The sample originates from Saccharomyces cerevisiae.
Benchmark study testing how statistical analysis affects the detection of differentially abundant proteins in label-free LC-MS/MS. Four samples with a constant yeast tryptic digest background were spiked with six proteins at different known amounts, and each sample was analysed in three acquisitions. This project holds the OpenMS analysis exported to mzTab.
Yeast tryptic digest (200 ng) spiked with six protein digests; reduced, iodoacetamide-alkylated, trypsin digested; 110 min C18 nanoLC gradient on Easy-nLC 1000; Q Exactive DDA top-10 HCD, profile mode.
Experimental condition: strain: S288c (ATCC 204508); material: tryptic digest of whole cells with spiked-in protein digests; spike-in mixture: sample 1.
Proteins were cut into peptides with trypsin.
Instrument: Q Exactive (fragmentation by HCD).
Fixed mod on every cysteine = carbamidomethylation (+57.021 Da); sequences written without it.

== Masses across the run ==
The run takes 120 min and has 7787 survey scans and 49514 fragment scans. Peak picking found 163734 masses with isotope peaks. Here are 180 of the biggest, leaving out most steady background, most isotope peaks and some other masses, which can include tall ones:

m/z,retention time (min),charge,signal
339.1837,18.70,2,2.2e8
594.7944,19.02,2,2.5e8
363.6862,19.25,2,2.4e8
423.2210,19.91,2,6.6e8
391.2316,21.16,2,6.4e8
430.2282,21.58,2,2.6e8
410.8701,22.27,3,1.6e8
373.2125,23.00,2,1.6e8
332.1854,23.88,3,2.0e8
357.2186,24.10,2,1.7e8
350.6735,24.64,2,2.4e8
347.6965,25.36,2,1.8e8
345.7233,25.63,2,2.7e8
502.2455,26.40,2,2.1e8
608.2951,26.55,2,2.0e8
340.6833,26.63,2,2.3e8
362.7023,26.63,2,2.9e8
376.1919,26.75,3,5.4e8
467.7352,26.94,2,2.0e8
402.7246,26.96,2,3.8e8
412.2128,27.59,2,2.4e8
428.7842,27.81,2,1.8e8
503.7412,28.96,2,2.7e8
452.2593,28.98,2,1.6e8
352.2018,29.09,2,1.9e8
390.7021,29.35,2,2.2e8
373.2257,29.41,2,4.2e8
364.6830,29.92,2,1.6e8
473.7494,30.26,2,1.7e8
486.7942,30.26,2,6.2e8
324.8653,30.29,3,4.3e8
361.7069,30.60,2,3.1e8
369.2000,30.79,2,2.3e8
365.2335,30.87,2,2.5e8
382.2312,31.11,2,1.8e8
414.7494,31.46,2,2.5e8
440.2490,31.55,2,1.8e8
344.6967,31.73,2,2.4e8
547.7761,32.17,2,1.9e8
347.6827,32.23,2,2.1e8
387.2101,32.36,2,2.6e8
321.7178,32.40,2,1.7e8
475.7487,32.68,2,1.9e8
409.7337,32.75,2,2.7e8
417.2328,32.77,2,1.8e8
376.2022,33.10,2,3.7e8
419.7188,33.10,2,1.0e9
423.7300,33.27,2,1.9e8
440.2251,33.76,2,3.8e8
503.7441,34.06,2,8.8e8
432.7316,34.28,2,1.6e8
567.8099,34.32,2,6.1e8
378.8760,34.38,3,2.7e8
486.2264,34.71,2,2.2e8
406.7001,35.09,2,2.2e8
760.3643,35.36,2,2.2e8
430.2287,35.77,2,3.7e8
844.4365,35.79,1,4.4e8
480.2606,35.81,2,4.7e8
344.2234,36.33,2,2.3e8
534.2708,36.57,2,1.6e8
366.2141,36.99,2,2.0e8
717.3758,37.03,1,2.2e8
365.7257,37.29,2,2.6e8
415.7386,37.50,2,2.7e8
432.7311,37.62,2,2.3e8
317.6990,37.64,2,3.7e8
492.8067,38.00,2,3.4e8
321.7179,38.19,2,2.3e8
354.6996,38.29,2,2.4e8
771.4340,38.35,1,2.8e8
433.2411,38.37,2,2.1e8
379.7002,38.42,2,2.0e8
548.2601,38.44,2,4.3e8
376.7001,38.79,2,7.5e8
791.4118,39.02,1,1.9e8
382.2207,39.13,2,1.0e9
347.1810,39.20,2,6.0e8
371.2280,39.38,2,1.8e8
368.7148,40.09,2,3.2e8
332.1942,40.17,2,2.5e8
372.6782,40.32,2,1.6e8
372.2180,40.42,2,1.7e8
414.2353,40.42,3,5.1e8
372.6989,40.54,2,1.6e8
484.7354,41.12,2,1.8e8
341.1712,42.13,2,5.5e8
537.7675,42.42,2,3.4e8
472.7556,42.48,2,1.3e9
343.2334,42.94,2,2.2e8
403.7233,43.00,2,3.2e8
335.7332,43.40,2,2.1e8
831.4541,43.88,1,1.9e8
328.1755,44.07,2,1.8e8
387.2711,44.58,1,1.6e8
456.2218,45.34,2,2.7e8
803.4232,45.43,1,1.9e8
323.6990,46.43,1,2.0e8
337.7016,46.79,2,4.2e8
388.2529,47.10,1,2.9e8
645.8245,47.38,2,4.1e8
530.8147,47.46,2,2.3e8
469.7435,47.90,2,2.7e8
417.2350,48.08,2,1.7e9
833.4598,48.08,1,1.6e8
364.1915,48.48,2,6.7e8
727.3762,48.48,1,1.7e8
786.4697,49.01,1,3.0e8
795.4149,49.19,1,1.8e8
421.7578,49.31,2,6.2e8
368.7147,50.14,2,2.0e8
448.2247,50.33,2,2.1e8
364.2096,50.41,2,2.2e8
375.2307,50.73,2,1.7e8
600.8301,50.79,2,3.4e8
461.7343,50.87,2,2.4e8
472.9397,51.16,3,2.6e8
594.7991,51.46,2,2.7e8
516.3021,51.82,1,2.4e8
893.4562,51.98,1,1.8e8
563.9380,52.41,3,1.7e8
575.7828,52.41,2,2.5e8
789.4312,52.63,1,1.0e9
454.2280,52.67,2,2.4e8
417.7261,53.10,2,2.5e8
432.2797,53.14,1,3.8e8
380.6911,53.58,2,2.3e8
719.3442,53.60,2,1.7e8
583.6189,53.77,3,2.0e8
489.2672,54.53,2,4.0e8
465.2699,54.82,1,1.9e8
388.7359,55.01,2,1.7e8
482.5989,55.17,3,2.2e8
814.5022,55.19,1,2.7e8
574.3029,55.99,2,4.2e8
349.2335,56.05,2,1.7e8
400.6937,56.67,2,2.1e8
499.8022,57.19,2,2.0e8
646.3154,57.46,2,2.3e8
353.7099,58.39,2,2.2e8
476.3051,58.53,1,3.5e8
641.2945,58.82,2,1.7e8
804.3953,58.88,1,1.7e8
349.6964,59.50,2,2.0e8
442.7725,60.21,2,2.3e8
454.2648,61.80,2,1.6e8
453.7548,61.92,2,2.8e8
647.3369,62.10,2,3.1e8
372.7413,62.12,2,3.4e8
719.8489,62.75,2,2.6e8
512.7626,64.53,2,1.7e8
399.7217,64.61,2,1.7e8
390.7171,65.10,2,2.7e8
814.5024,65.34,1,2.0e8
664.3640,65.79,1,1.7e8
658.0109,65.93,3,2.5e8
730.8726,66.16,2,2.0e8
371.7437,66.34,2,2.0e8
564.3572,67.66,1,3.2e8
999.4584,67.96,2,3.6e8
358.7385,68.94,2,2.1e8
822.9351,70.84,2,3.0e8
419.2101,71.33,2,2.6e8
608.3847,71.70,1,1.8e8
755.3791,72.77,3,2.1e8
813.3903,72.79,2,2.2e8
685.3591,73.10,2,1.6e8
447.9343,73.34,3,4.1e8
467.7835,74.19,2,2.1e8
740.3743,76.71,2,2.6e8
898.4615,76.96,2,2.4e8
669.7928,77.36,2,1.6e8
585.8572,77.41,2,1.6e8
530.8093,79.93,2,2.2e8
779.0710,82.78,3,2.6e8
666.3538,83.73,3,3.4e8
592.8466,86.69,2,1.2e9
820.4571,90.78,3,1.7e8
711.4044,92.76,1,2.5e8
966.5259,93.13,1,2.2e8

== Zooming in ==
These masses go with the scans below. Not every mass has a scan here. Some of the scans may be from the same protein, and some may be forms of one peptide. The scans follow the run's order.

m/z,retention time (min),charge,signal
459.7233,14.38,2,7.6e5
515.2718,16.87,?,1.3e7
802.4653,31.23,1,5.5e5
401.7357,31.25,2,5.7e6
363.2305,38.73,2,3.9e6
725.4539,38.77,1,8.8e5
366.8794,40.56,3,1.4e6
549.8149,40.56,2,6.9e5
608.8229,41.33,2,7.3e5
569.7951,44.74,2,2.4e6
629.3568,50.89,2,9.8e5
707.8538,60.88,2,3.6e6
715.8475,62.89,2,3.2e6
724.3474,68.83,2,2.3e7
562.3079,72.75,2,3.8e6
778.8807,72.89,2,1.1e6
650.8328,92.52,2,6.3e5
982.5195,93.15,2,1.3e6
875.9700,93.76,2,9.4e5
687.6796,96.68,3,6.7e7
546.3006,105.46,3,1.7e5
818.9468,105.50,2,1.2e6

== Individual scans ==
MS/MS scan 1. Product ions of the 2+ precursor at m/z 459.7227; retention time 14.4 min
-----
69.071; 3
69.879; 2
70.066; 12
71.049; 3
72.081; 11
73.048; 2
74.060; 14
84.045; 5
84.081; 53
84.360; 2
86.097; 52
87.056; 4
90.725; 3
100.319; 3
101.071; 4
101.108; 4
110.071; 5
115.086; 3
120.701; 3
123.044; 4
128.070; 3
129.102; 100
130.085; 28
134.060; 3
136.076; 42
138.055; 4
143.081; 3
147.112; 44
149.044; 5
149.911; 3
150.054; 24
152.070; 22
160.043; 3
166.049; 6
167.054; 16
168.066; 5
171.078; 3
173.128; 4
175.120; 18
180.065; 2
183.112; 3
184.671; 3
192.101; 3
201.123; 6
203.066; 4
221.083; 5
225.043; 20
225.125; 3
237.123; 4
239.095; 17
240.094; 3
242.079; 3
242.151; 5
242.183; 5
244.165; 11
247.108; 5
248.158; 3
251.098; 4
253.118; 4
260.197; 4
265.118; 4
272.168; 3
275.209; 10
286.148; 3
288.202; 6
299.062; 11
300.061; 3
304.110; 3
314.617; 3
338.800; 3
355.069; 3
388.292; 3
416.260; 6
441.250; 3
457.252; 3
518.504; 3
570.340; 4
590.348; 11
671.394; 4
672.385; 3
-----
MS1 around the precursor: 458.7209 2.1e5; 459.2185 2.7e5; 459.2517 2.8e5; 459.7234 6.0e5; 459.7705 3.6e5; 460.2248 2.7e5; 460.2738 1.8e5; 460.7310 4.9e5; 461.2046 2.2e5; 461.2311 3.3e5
Likeliest peptide: no reliable match

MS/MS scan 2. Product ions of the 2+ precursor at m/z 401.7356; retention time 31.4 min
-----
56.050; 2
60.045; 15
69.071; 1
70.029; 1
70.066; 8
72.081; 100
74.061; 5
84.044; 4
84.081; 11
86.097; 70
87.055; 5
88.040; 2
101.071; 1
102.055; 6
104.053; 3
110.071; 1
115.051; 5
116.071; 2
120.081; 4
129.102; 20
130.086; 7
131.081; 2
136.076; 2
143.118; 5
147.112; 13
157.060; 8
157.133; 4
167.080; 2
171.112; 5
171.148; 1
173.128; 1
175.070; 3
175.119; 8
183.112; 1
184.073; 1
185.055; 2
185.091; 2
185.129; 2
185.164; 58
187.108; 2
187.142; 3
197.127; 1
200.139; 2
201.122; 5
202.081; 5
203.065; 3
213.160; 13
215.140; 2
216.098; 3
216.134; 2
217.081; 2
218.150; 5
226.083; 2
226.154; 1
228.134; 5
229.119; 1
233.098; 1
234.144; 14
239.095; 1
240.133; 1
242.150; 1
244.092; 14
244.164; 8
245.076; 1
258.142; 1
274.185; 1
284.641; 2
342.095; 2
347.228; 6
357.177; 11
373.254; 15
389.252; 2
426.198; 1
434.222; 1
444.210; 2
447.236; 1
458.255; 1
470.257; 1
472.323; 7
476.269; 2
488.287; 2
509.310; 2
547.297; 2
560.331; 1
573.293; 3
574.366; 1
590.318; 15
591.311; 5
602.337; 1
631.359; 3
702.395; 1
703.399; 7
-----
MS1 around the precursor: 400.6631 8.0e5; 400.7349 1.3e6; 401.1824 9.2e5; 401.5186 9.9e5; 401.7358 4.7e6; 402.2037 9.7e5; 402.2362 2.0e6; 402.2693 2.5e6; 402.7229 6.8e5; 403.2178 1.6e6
Likeliest peptide: VLNEISK - secure
From: 26S proteasome regulatory subunit RPN3 (RPN3, P40016)
Peak annotations:
mz,ion
147.112,y1
234.144,y2
347.228,y3
476.269,y4
590.318,y5
703.399,y6
213.160,b2
129.102,y1-H2O
130.086,y1-NH3
216.134,y2-H2O
458.255,y4-H2O
573.293,y5-NH3
185.164,a2
173.128,IS-CO internal
183.112,IS-H2O internal
200.139,LN-CO internal
201.122,IS internal
216.098,NE-CO internal
226.083,NE-H2O internal
228.134,LN internal
244.092,NE internal
357.177,LNE internal
444.210,NEIS internal
470.257,LNEI internal
60.045,imm S
72.081,imm V
84.044,imm E-H2O
84.081,imm K-NH3
86.097,imm L/I
87.055,imm N
102.055,imm E

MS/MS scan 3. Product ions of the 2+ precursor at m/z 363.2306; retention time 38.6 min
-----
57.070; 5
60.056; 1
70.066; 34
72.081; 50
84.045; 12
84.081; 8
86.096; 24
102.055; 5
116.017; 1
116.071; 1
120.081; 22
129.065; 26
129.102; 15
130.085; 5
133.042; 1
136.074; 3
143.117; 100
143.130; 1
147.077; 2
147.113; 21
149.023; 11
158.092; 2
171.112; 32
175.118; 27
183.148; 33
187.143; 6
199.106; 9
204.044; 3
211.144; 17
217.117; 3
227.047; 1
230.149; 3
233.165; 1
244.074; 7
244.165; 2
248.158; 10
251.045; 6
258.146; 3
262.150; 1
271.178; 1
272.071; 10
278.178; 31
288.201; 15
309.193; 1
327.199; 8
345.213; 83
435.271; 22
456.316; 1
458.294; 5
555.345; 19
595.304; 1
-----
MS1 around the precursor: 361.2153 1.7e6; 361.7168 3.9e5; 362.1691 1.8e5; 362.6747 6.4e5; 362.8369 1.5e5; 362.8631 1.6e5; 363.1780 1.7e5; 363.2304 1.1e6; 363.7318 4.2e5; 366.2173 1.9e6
Likeliest peptide: AVPLPTK - secure
From: Guanine nucleotide exchange factor SRM1 (SRM1, P21827)
Peak annotations:
mz,ion
147.113,y1
248.158,y2
345.213,y3
458.294,y4
555.345,y5
278.178,y5++
171.112,b2
129.102,y1-H2O
130.085,y1-NH3
230.149,y2-H2O
327.199,y3-H2O
143.117,a2
183.148,PL-CO internal
199.106,PT internal
211.144,PL internal
70.066,imm P
72.081,imm V
84.081,imm K-NH3
86.096,imm L/I

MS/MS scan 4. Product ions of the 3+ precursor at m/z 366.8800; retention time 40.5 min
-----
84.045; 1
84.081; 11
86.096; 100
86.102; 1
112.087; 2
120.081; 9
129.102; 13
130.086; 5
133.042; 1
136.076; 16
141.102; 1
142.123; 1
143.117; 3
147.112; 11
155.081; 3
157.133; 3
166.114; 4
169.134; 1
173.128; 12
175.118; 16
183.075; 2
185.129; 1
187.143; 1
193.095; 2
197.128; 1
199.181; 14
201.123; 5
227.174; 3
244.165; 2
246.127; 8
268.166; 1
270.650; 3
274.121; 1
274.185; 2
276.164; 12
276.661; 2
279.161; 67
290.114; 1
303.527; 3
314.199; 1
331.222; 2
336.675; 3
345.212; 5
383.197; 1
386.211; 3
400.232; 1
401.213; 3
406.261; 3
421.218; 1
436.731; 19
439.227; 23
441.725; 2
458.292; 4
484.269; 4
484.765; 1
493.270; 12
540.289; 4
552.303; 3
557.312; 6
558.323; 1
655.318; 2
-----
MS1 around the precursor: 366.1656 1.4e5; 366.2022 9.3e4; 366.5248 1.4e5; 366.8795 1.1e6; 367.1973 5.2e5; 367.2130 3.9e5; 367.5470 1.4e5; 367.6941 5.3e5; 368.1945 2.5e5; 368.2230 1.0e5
Likeliest peptide: ILTVDPERR - secure
From: Serine/threonine-protein kinase GIN4 (GIN4, Q12263)
Peak annotations:
mz,ion
175.118,y1
331.222,y2
166.114,y2++
557.312,y4
279.161,y4++
336.675,y5++
386.211,y6++
436.731,y7++
493.270,y8++
227.174,b2
314.199,y2-NH3
540.289,y4-NH3
270.650,y4-NH3++
655.318,y5-NH3
484.269,y8-H2O++
484.765,y8-NH3++
199.181,a2
173.128,TV-CO internal
201.123,TV internal
84.045,imm E-H2O
86.096,imm L/I
112.087,imm R-NH3

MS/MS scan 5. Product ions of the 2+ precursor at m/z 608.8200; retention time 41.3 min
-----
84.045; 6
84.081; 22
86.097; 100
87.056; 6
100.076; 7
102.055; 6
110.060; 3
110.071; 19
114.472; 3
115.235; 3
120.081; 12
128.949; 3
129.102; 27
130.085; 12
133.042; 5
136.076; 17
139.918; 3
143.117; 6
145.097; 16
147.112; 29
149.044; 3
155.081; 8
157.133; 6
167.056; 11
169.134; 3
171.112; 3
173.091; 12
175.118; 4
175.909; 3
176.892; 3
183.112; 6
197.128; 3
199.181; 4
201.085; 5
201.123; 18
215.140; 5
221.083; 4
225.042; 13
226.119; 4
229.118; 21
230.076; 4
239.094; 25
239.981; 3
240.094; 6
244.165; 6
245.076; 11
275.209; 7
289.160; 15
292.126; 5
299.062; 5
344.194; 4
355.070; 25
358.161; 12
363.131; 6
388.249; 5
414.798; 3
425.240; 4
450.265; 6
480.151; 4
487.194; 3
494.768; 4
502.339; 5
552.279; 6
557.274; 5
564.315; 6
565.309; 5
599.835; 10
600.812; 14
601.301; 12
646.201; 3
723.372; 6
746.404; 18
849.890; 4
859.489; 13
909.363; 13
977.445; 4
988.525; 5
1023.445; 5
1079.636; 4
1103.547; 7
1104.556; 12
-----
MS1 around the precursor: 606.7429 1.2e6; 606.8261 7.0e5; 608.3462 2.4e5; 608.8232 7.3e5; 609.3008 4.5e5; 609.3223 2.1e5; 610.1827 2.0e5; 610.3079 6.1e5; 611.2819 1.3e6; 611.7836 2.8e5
Likeliest peptide: IDELEDNLKK - probable
From: Vacuolar protein sorting-associated protein 5 (VPS5, Q92331)
Peak annotations:
mz,ion
147.112,y1
275.209,y2
502.339,y4
746.404,y6
859.489,y7
988.525,y8
494.768,y8++
1103.547,y9
552.279,y9++
229.118,b2
358.161,b3
129.102,y1-H2O
130.085,y1-NH3
201.123,a2
84.045,imm E-H2O
84.081,imm K-NH3
86.097,imm L/I
87.056,imm N
102.055,imm E

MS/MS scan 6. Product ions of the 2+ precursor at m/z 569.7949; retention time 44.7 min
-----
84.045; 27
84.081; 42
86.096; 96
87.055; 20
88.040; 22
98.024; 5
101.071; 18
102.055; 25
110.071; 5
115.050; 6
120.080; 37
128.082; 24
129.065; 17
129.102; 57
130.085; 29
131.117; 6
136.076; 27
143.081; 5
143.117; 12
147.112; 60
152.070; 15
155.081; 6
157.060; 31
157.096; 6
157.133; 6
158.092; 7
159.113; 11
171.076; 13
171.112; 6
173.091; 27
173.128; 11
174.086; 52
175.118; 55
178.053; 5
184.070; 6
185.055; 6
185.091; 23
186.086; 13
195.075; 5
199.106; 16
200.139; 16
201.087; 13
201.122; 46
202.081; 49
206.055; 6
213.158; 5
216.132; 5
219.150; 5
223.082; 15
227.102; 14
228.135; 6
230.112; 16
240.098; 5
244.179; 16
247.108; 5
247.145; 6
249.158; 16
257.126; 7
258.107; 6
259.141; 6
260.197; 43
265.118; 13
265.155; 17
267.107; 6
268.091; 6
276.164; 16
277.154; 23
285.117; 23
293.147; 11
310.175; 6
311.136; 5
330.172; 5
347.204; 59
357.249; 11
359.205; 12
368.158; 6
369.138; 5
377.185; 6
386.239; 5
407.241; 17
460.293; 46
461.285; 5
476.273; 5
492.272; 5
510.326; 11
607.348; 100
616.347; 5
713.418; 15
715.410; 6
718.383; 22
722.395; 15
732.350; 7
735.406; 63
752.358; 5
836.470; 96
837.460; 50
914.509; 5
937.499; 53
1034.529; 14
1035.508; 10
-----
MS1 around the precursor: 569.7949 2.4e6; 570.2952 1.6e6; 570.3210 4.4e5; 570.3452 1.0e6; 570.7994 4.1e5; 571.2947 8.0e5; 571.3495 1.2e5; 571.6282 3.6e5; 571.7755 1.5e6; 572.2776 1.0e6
Likeliest peptide: NSTTQFIATR - secure
From: Vacuolar protein sorting-associated protein 5 (VPS5, Q92331)
Peak annotations:
mz,ion
175.118,y1
276.164,y2
347.204,y3
460.293,y4
607.348,y5
735.406,y6
836.470,y7
937.499,y8
202.081,b2
158.092,y1-NH3
259.141,y2-NH3
330.172,y3-NH3
718.383,y6-NH3
359.205,y6-H2O++
184.070,b2-H2O
185.055,b2-NH3
285.117,b3-H2O
87.055,a1
174.086,a2
155.081,AT-H2O internal
173.091,AT internal
230.112,TQ internal
84.045,imm Q-NH3
86.096,imm L/I
101.071,imm Q
120.080,imm F

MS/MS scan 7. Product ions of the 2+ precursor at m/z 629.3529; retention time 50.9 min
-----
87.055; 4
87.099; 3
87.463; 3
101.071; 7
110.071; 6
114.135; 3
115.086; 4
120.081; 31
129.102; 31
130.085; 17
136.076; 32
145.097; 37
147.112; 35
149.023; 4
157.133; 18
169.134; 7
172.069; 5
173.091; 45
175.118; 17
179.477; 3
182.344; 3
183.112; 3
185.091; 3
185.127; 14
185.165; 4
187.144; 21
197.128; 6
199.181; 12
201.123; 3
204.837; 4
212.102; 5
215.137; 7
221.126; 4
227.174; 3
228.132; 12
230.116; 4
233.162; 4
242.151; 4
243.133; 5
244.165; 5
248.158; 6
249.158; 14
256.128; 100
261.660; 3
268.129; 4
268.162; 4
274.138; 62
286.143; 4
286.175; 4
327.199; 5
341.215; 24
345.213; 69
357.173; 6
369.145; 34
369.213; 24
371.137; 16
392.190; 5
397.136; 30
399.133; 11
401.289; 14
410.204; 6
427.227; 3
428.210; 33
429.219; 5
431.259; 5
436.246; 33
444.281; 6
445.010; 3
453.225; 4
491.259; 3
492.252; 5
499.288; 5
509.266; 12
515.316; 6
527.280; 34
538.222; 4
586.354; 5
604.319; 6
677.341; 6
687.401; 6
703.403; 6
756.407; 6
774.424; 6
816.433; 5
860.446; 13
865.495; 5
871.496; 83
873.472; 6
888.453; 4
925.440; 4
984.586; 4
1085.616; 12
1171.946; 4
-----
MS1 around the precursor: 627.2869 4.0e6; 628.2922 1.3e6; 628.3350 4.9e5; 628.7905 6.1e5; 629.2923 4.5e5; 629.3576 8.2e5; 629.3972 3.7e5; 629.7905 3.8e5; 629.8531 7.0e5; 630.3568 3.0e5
Likeliest peptide: TATLPSTAAVPTK - secure
From: HMG2-induced ER-remodeling protein 1 (HER1, Q12276)
Peak annotations:
mz,ion
147.112,y1
248.158,y2
345.213,y3
444.281,y4
515.316,y5
586.354,y6
687.401,y7
774.424,y8
871.496,y9
436.246,y9++
1085.616,y11
173.091,b2
274.138,b3
129.102,y1-H2O
130.085,y1-NH3
327.199,y3-H2O
256.128,b3-H2O
369.213,b4-H2O
145.097,a2
169.134,VP-CO internal
185.091,PS internal
187.144,TL-CO internal
197.128,VP internal
215.137,TL internal
242.151,AAV internal
268.162,AVP internal
286.175,ATL internal
357.173,PSTA internal
428.210,PSTAA internal
527.280,PSTAAV internal

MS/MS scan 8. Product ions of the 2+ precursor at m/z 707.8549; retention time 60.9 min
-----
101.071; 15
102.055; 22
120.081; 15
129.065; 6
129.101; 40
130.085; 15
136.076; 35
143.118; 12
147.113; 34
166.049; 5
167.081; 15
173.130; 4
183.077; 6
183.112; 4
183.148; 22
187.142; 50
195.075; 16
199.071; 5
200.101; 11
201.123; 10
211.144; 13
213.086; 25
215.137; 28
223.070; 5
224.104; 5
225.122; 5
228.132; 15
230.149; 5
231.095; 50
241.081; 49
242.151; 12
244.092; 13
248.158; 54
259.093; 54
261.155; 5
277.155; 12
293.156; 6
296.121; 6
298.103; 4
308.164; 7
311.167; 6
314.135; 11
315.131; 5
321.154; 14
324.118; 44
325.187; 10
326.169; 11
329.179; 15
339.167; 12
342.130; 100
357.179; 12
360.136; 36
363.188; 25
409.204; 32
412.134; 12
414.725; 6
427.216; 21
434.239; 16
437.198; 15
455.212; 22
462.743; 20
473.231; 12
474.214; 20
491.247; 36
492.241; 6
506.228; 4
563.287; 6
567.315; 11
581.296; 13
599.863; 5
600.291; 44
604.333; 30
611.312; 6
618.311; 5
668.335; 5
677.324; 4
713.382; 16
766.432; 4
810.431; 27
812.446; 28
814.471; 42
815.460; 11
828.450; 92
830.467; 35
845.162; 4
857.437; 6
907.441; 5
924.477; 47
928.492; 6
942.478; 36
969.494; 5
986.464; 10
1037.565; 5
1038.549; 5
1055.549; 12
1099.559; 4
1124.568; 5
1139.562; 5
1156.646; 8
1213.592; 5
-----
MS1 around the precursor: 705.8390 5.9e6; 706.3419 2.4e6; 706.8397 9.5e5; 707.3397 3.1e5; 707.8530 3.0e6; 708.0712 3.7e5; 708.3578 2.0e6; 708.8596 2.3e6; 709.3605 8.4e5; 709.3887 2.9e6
Likeliest peptide: no reliable match

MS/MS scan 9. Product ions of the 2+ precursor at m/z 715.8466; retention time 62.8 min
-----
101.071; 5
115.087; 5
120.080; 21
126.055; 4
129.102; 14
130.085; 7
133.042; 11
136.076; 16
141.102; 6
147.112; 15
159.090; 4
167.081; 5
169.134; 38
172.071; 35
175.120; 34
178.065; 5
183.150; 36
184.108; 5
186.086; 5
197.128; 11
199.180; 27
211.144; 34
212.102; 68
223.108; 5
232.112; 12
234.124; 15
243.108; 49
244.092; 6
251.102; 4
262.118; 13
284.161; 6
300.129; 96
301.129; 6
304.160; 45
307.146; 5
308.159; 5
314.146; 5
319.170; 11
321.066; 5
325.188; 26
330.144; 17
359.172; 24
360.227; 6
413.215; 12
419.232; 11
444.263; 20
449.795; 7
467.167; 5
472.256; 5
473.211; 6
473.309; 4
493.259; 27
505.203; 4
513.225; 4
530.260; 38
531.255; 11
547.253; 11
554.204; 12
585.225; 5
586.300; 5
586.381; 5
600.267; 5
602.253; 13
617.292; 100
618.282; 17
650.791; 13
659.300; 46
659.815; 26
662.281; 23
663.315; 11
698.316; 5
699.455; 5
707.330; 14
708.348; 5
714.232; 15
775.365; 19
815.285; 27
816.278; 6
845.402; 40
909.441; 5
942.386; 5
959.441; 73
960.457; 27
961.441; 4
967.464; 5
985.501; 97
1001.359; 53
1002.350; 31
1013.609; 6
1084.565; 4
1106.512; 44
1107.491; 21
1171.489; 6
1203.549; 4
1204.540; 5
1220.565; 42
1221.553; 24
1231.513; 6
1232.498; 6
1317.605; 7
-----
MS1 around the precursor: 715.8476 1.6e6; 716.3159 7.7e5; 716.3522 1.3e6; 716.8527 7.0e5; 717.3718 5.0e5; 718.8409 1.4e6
Likeliest peptide: LPNFNEVSPEER - secure
From: Serine/threonine-protein phosphatase 2A 56 kDa regulatory subunit delta isoform (RTS1, P38903)
Peak annotations:
mz,ion
175.120,y1
304.160,y2
530.260,y4
617.292,y5
845.402,y7
959.441,y8
1106.512,y9
1220.565,y10
1317.605,y11
659.300,y11++
211.144,b2
325.188,b3
472.256,b4
586.300,b5
513.225,y4-NH3
600.267,y5-NH3
1203.549,y10-NH3
650.791,y11-NH3++
308.159,b3-NH3
698.316,b6-NH3
183.150,a2
444.263,a4
707.330,parent-NH3++
284.161,VSP internal
359.172,PNF internal
473.211,PNFN internal
505.203,NFNE internal
120.080,imm F

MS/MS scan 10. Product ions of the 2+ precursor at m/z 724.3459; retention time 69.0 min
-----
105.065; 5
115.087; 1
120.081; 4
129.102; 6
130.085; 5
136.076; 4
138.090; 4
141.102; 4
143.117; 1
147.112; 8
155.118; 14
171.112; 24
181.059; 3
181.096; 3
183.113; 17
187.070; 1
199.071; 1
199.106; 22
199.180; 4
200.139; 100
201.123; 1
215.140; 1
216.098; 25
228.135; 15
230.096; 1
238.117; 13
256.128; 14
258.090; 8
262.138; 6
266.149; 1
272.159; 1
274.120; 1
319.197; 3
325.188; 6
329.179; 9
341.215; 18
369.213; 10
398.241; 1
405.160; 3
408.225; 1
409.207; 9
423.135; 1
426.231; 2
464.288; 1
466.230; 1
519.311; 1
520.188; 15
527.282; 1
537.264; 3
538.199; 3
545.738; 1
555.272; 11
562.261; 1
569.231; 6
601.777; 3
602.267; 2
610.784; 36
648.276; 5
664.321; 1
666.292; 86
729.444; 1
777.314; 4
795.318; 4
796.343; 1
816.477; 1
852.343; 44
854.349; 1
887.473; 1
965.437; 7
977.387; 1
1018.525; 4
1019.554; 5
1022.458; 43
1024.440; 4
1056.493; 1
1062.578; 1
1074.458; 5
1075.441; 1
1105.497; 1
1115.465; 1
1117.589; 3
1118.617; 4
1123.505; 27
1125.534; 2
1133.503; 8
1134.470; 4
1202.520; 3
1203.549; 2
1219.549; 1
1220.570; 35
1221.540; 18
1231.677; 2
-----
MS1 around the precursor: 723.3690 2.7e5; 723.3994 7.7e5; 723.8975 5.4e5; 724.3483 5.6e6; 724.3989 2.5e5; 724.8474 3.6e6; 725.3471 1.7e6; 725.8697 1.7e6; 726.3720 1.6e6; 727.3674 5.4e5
Likeliest peptide: NLPTGLGEPCFDK - secure
From: Chorismate synthase ARO2 (ARO2, P28777)
Peak annotations:
mz,ion
147.112,y1
262.138,y2
409.207,y3
569.231,y4
666.292,y5
852.343,y7
965.437,y8
1022.458,y9
1123.505,y10
562.261,y10++
1220.570,y11
610.784,y11++
228.135,b2
325.188,b3
426.231,b4
129.102,y1-H2O
130.085,y1-NH3
648.276,y5-H2O
777.314,y6-H2O
1105.497,y10-H2O
1203.549,y11-NH3
601.777,y11-H2O++
602.267,y11-NH3++
408.225,b4-H2O
466.230,b5-NH3
200.139,a2
398.241,a4
143.117,GL-CO internal
171.112,GL internal
181.096,PT-H2O internal
187.070,GE internal
199.106,PT internal
230.096,PC-CO internal
238.117,PTG-H2O internal
256.128,PTG internal
258.090,PC internal
272.159,TGL internal
329.179,TGLG internal
369.213,LPTG internal
405.160,PCF internal
423.135,CFD internal
520.188,PCFD internal
555.272,PTGLGE internal
120.081,imm F

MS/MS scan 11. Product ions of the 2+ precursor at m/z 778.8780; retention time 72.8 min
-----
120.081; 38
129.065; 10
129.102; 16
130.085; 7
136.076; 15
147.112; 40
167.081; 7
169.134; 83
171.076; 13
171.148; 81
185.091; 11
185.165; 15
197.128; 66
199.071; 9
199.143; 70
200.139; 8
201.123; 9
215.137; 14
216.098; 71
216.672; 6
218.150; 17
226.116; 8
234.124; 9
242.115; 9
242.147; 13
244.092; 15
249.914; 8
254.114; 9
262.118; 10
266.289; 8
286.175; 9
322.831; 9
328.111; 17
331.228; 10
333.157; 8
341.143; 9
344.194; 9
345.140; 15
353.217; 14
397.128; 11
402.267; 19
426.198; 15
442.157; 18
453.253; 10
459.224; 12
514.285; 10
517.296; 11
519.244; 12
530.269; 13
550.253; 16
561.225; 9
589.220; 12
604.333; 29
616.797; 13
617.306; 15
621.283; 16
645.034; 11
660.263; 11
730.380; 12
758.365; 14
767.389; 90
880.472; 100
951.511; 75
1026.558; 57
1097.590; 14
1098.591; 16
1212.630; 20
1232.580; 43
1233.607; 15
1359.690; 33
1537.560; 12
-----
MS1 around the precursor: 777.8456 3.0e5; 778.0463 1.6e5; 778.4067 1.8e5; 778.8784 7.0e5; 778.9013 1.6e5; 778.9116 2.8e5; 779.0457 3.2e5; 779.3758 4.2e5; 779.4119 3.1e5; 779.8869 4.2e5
Likeliest peptide: TNENFAIYSDALAK - secure
From: Isoamyl acetate-hydrolyzing esterase (IAH1, P41734)
Peak annotations:
mz,ion
147.112,y1
218.150,y2
331.228,y3
402.267,y4
517.296,y5
604.333,y6
767.389,y7
880.472,y8
951.511,y9
1098.591,y10
1212.630,y11
216.098,b2
345.140,b3
129.102,y1-H2O
130.085,y1-NH3
200.139,y2-H2O
201.123,y2-NH3
199.071,b2-NH3
328.111,b3-NH3
442.157,b4-NH3
589.220,b5-NH3
660.263,b6-NH3
234.124,NF-CO internal
244.092,NE internal
262.118,NF internal
333.157,NFA internal
120.081,imm F
136.076,imm Y

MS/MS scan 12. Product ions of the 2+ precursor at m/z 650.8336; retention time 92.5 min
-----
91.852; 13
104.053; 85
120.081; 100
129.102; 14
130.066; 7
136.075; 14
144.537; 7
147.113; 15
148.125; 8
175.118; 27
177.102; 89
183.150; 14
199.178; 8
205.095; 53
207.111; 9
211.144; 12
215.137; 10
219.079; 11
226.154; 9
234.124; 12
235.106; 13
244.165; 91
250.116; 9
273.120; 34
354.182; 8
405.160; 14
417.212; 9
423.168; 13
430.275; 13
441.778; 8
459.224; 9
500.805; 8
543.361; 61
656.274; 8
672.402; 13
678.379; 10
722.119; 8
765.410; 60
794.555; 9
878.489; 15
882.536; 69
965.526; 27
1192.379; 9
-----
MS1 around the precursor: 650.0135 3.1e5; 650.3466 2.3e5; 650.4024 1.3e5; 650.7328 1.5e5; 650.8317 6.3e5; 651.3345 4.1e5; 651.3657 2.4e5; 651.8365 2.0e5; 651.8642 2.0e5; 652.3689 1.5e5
Likeliest peptide: GFMSISFSSLPK - secure
From: Vacuolar protein sorting-associated protein 5 (VPS5, Q92331)
Peak annotations:
mz,ion
147.113,y1
244.165,y2
678.379,y6
765.410,y7
878.489,y8
965.526,y9
205.095,b2
423.168,b4
129.102,y1-H2O
226.154,y2-H2O
405.160,b4-H2O
177.102,a2
183.150,LP-CO internal
207.111,SF-CO internal
211.144,LP internal
219.079,MS internal
235.106,SF internal
104.053,imm M
120.081,imm F

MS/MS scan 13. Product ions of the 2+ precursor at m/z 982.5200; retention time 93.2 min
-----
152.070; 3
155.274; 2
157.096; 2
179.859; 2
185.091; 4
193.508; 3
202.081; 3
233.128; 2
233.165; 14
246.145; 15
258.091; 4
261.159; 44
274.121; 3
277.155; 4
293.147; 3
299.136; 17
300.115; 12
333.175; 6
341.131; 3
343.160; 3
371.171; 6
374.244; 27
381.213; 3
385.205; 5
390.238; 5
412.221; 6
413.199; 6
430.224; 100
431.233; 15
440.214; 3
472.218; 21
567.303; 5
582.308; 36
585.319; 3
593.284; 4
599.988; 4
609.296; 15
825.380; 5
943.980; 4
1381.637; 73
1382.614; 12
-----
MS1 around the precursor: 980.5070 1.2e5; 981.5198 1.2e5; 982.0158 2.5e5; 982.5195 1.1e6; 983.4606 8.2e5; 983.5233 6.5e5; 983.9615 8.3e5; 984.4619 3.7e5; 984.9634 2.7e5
Likeliest peptide: no peptide assigned

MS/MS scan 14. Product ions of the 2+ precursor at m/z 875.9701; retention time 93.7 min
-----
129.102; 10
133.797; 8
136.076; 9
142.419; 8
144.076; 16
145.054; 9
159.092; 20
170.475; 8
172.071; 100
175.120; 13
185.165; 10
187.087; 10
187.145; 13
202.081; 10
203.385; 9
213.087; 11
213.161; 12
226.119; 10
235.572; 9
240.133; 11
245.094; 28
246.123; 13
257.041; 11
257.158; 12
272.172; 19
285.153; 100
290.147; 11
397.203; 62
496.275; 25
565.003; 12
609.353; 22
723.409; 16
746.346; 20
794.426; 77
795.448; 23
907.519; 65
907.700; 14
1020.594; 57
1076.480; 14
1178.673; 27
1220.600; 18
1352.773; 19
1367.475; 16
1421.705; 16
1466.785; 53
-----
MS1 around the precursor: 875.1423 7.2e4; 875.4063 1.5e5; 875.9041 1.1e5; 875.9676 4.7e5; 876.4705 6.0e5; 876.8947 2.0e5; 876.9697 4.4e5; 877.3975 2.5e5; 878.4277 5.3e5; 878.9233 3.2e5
Likeliest peptide: NGINSSSAIIANLVSYK - secure
From: Putative uncharacterized oxidoreductase YGL039W (YGL039W, P53183)
Peak annotations:
mz,ion
397.203,y3
496.275,y4
609.353,y5
723.409,y6
794.426,y7
907.519,y8
1020.594,y9
1178.673,y11
1466.785,y14
172.071,b2
285.153,b3
129.102,y1-H2O
144.076,a2
257.158,a3
185.165,LV-CO internal
202.081,NS internal
213.161,LV internal
136.076,imm Y

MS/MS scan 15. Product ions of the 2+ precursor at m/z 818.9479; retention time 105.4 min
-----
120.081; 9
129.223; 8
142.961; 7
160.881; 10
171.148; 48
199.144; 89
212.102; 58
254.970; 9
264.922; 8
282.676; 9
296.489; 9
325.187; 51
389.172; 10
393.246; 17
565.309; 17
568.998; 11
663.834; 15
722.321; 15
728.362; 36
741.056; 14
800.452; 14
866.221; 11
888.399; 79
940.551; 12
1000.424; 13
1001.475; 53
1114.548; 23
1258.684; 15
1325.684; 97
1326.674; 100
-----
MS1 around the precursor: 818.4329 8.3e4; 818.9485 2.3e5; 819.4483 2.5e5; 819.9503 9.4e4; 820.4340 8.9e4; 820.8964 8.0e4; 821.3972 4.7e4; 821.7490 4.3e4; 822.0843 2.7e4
Likeliest peptide: VVIPNLLCYYNLR - secure
From: 26S proteasome regulatory subunit RPN3 (RPN3, P40016)
Peak annotations:
mz,ion
565.309,y4
728.362,y5
888.399,y6
1001.475,y7
1325.684,y10
199.144,b2
171.148,a2
212.102,PN internal
325.187,IPN internal

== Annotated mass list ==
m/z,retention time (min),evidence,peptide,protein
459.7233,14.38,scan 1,not assigned,-
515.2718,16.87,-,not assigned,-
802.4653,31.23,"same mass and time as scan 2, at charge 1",VLNEISK,RPN3
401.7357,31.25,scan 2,VLNEISK,RPN3
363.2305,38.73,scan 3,AVPLPTK,SRM1
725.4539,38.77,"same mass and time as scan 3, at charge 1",AVPLPTK,SRM1
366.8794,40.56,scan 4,ILTVDPERR,GIN4
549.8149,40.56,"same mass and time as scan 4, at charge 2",ILTVDPERR,GIN4
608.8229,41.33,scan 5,IDELEDNLKK,VPS5
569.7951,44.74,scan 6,NSTTQFIATR,VPS5
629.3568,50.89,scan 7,TATLPSTAAVPTK,HER1
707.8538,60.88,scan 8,not assigned,-
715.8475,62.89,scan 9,LPNFNEVSPEER,RTS1
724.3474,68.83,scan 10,NLPTGLGEPCFDK,ARO2
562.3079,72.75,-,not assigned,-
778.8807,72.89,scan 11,TNENFAIYSDALAK,IAH1
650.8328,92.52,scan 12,GFMSISFSSLPK,VPS5
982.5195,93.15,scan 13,not assigned,-
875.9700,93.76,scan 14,NGINSSSAIIANLVSYK,YGL039W
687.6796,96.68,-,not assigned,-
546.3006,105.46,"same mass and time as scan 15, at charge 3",VVIPNLLCYYNLR,RPN3
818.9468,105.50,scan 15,VVIPNLLCYYNLR,RPN3

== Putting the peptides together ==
- Scans 2 and 15: 2 peptides of 26S proteasome regulatory subunit RPN3 (RPN3, P40016). These scans cover residues 37-43 and 162-174 of its 523 residues.
- Scans 5, 6 and 12: 3 peptides of Vacuolar protein sorting-associated protein 5 (VPS5, Q92331). These scans cover residues 106-115, 446-457 and 472-481 of its 675 residues.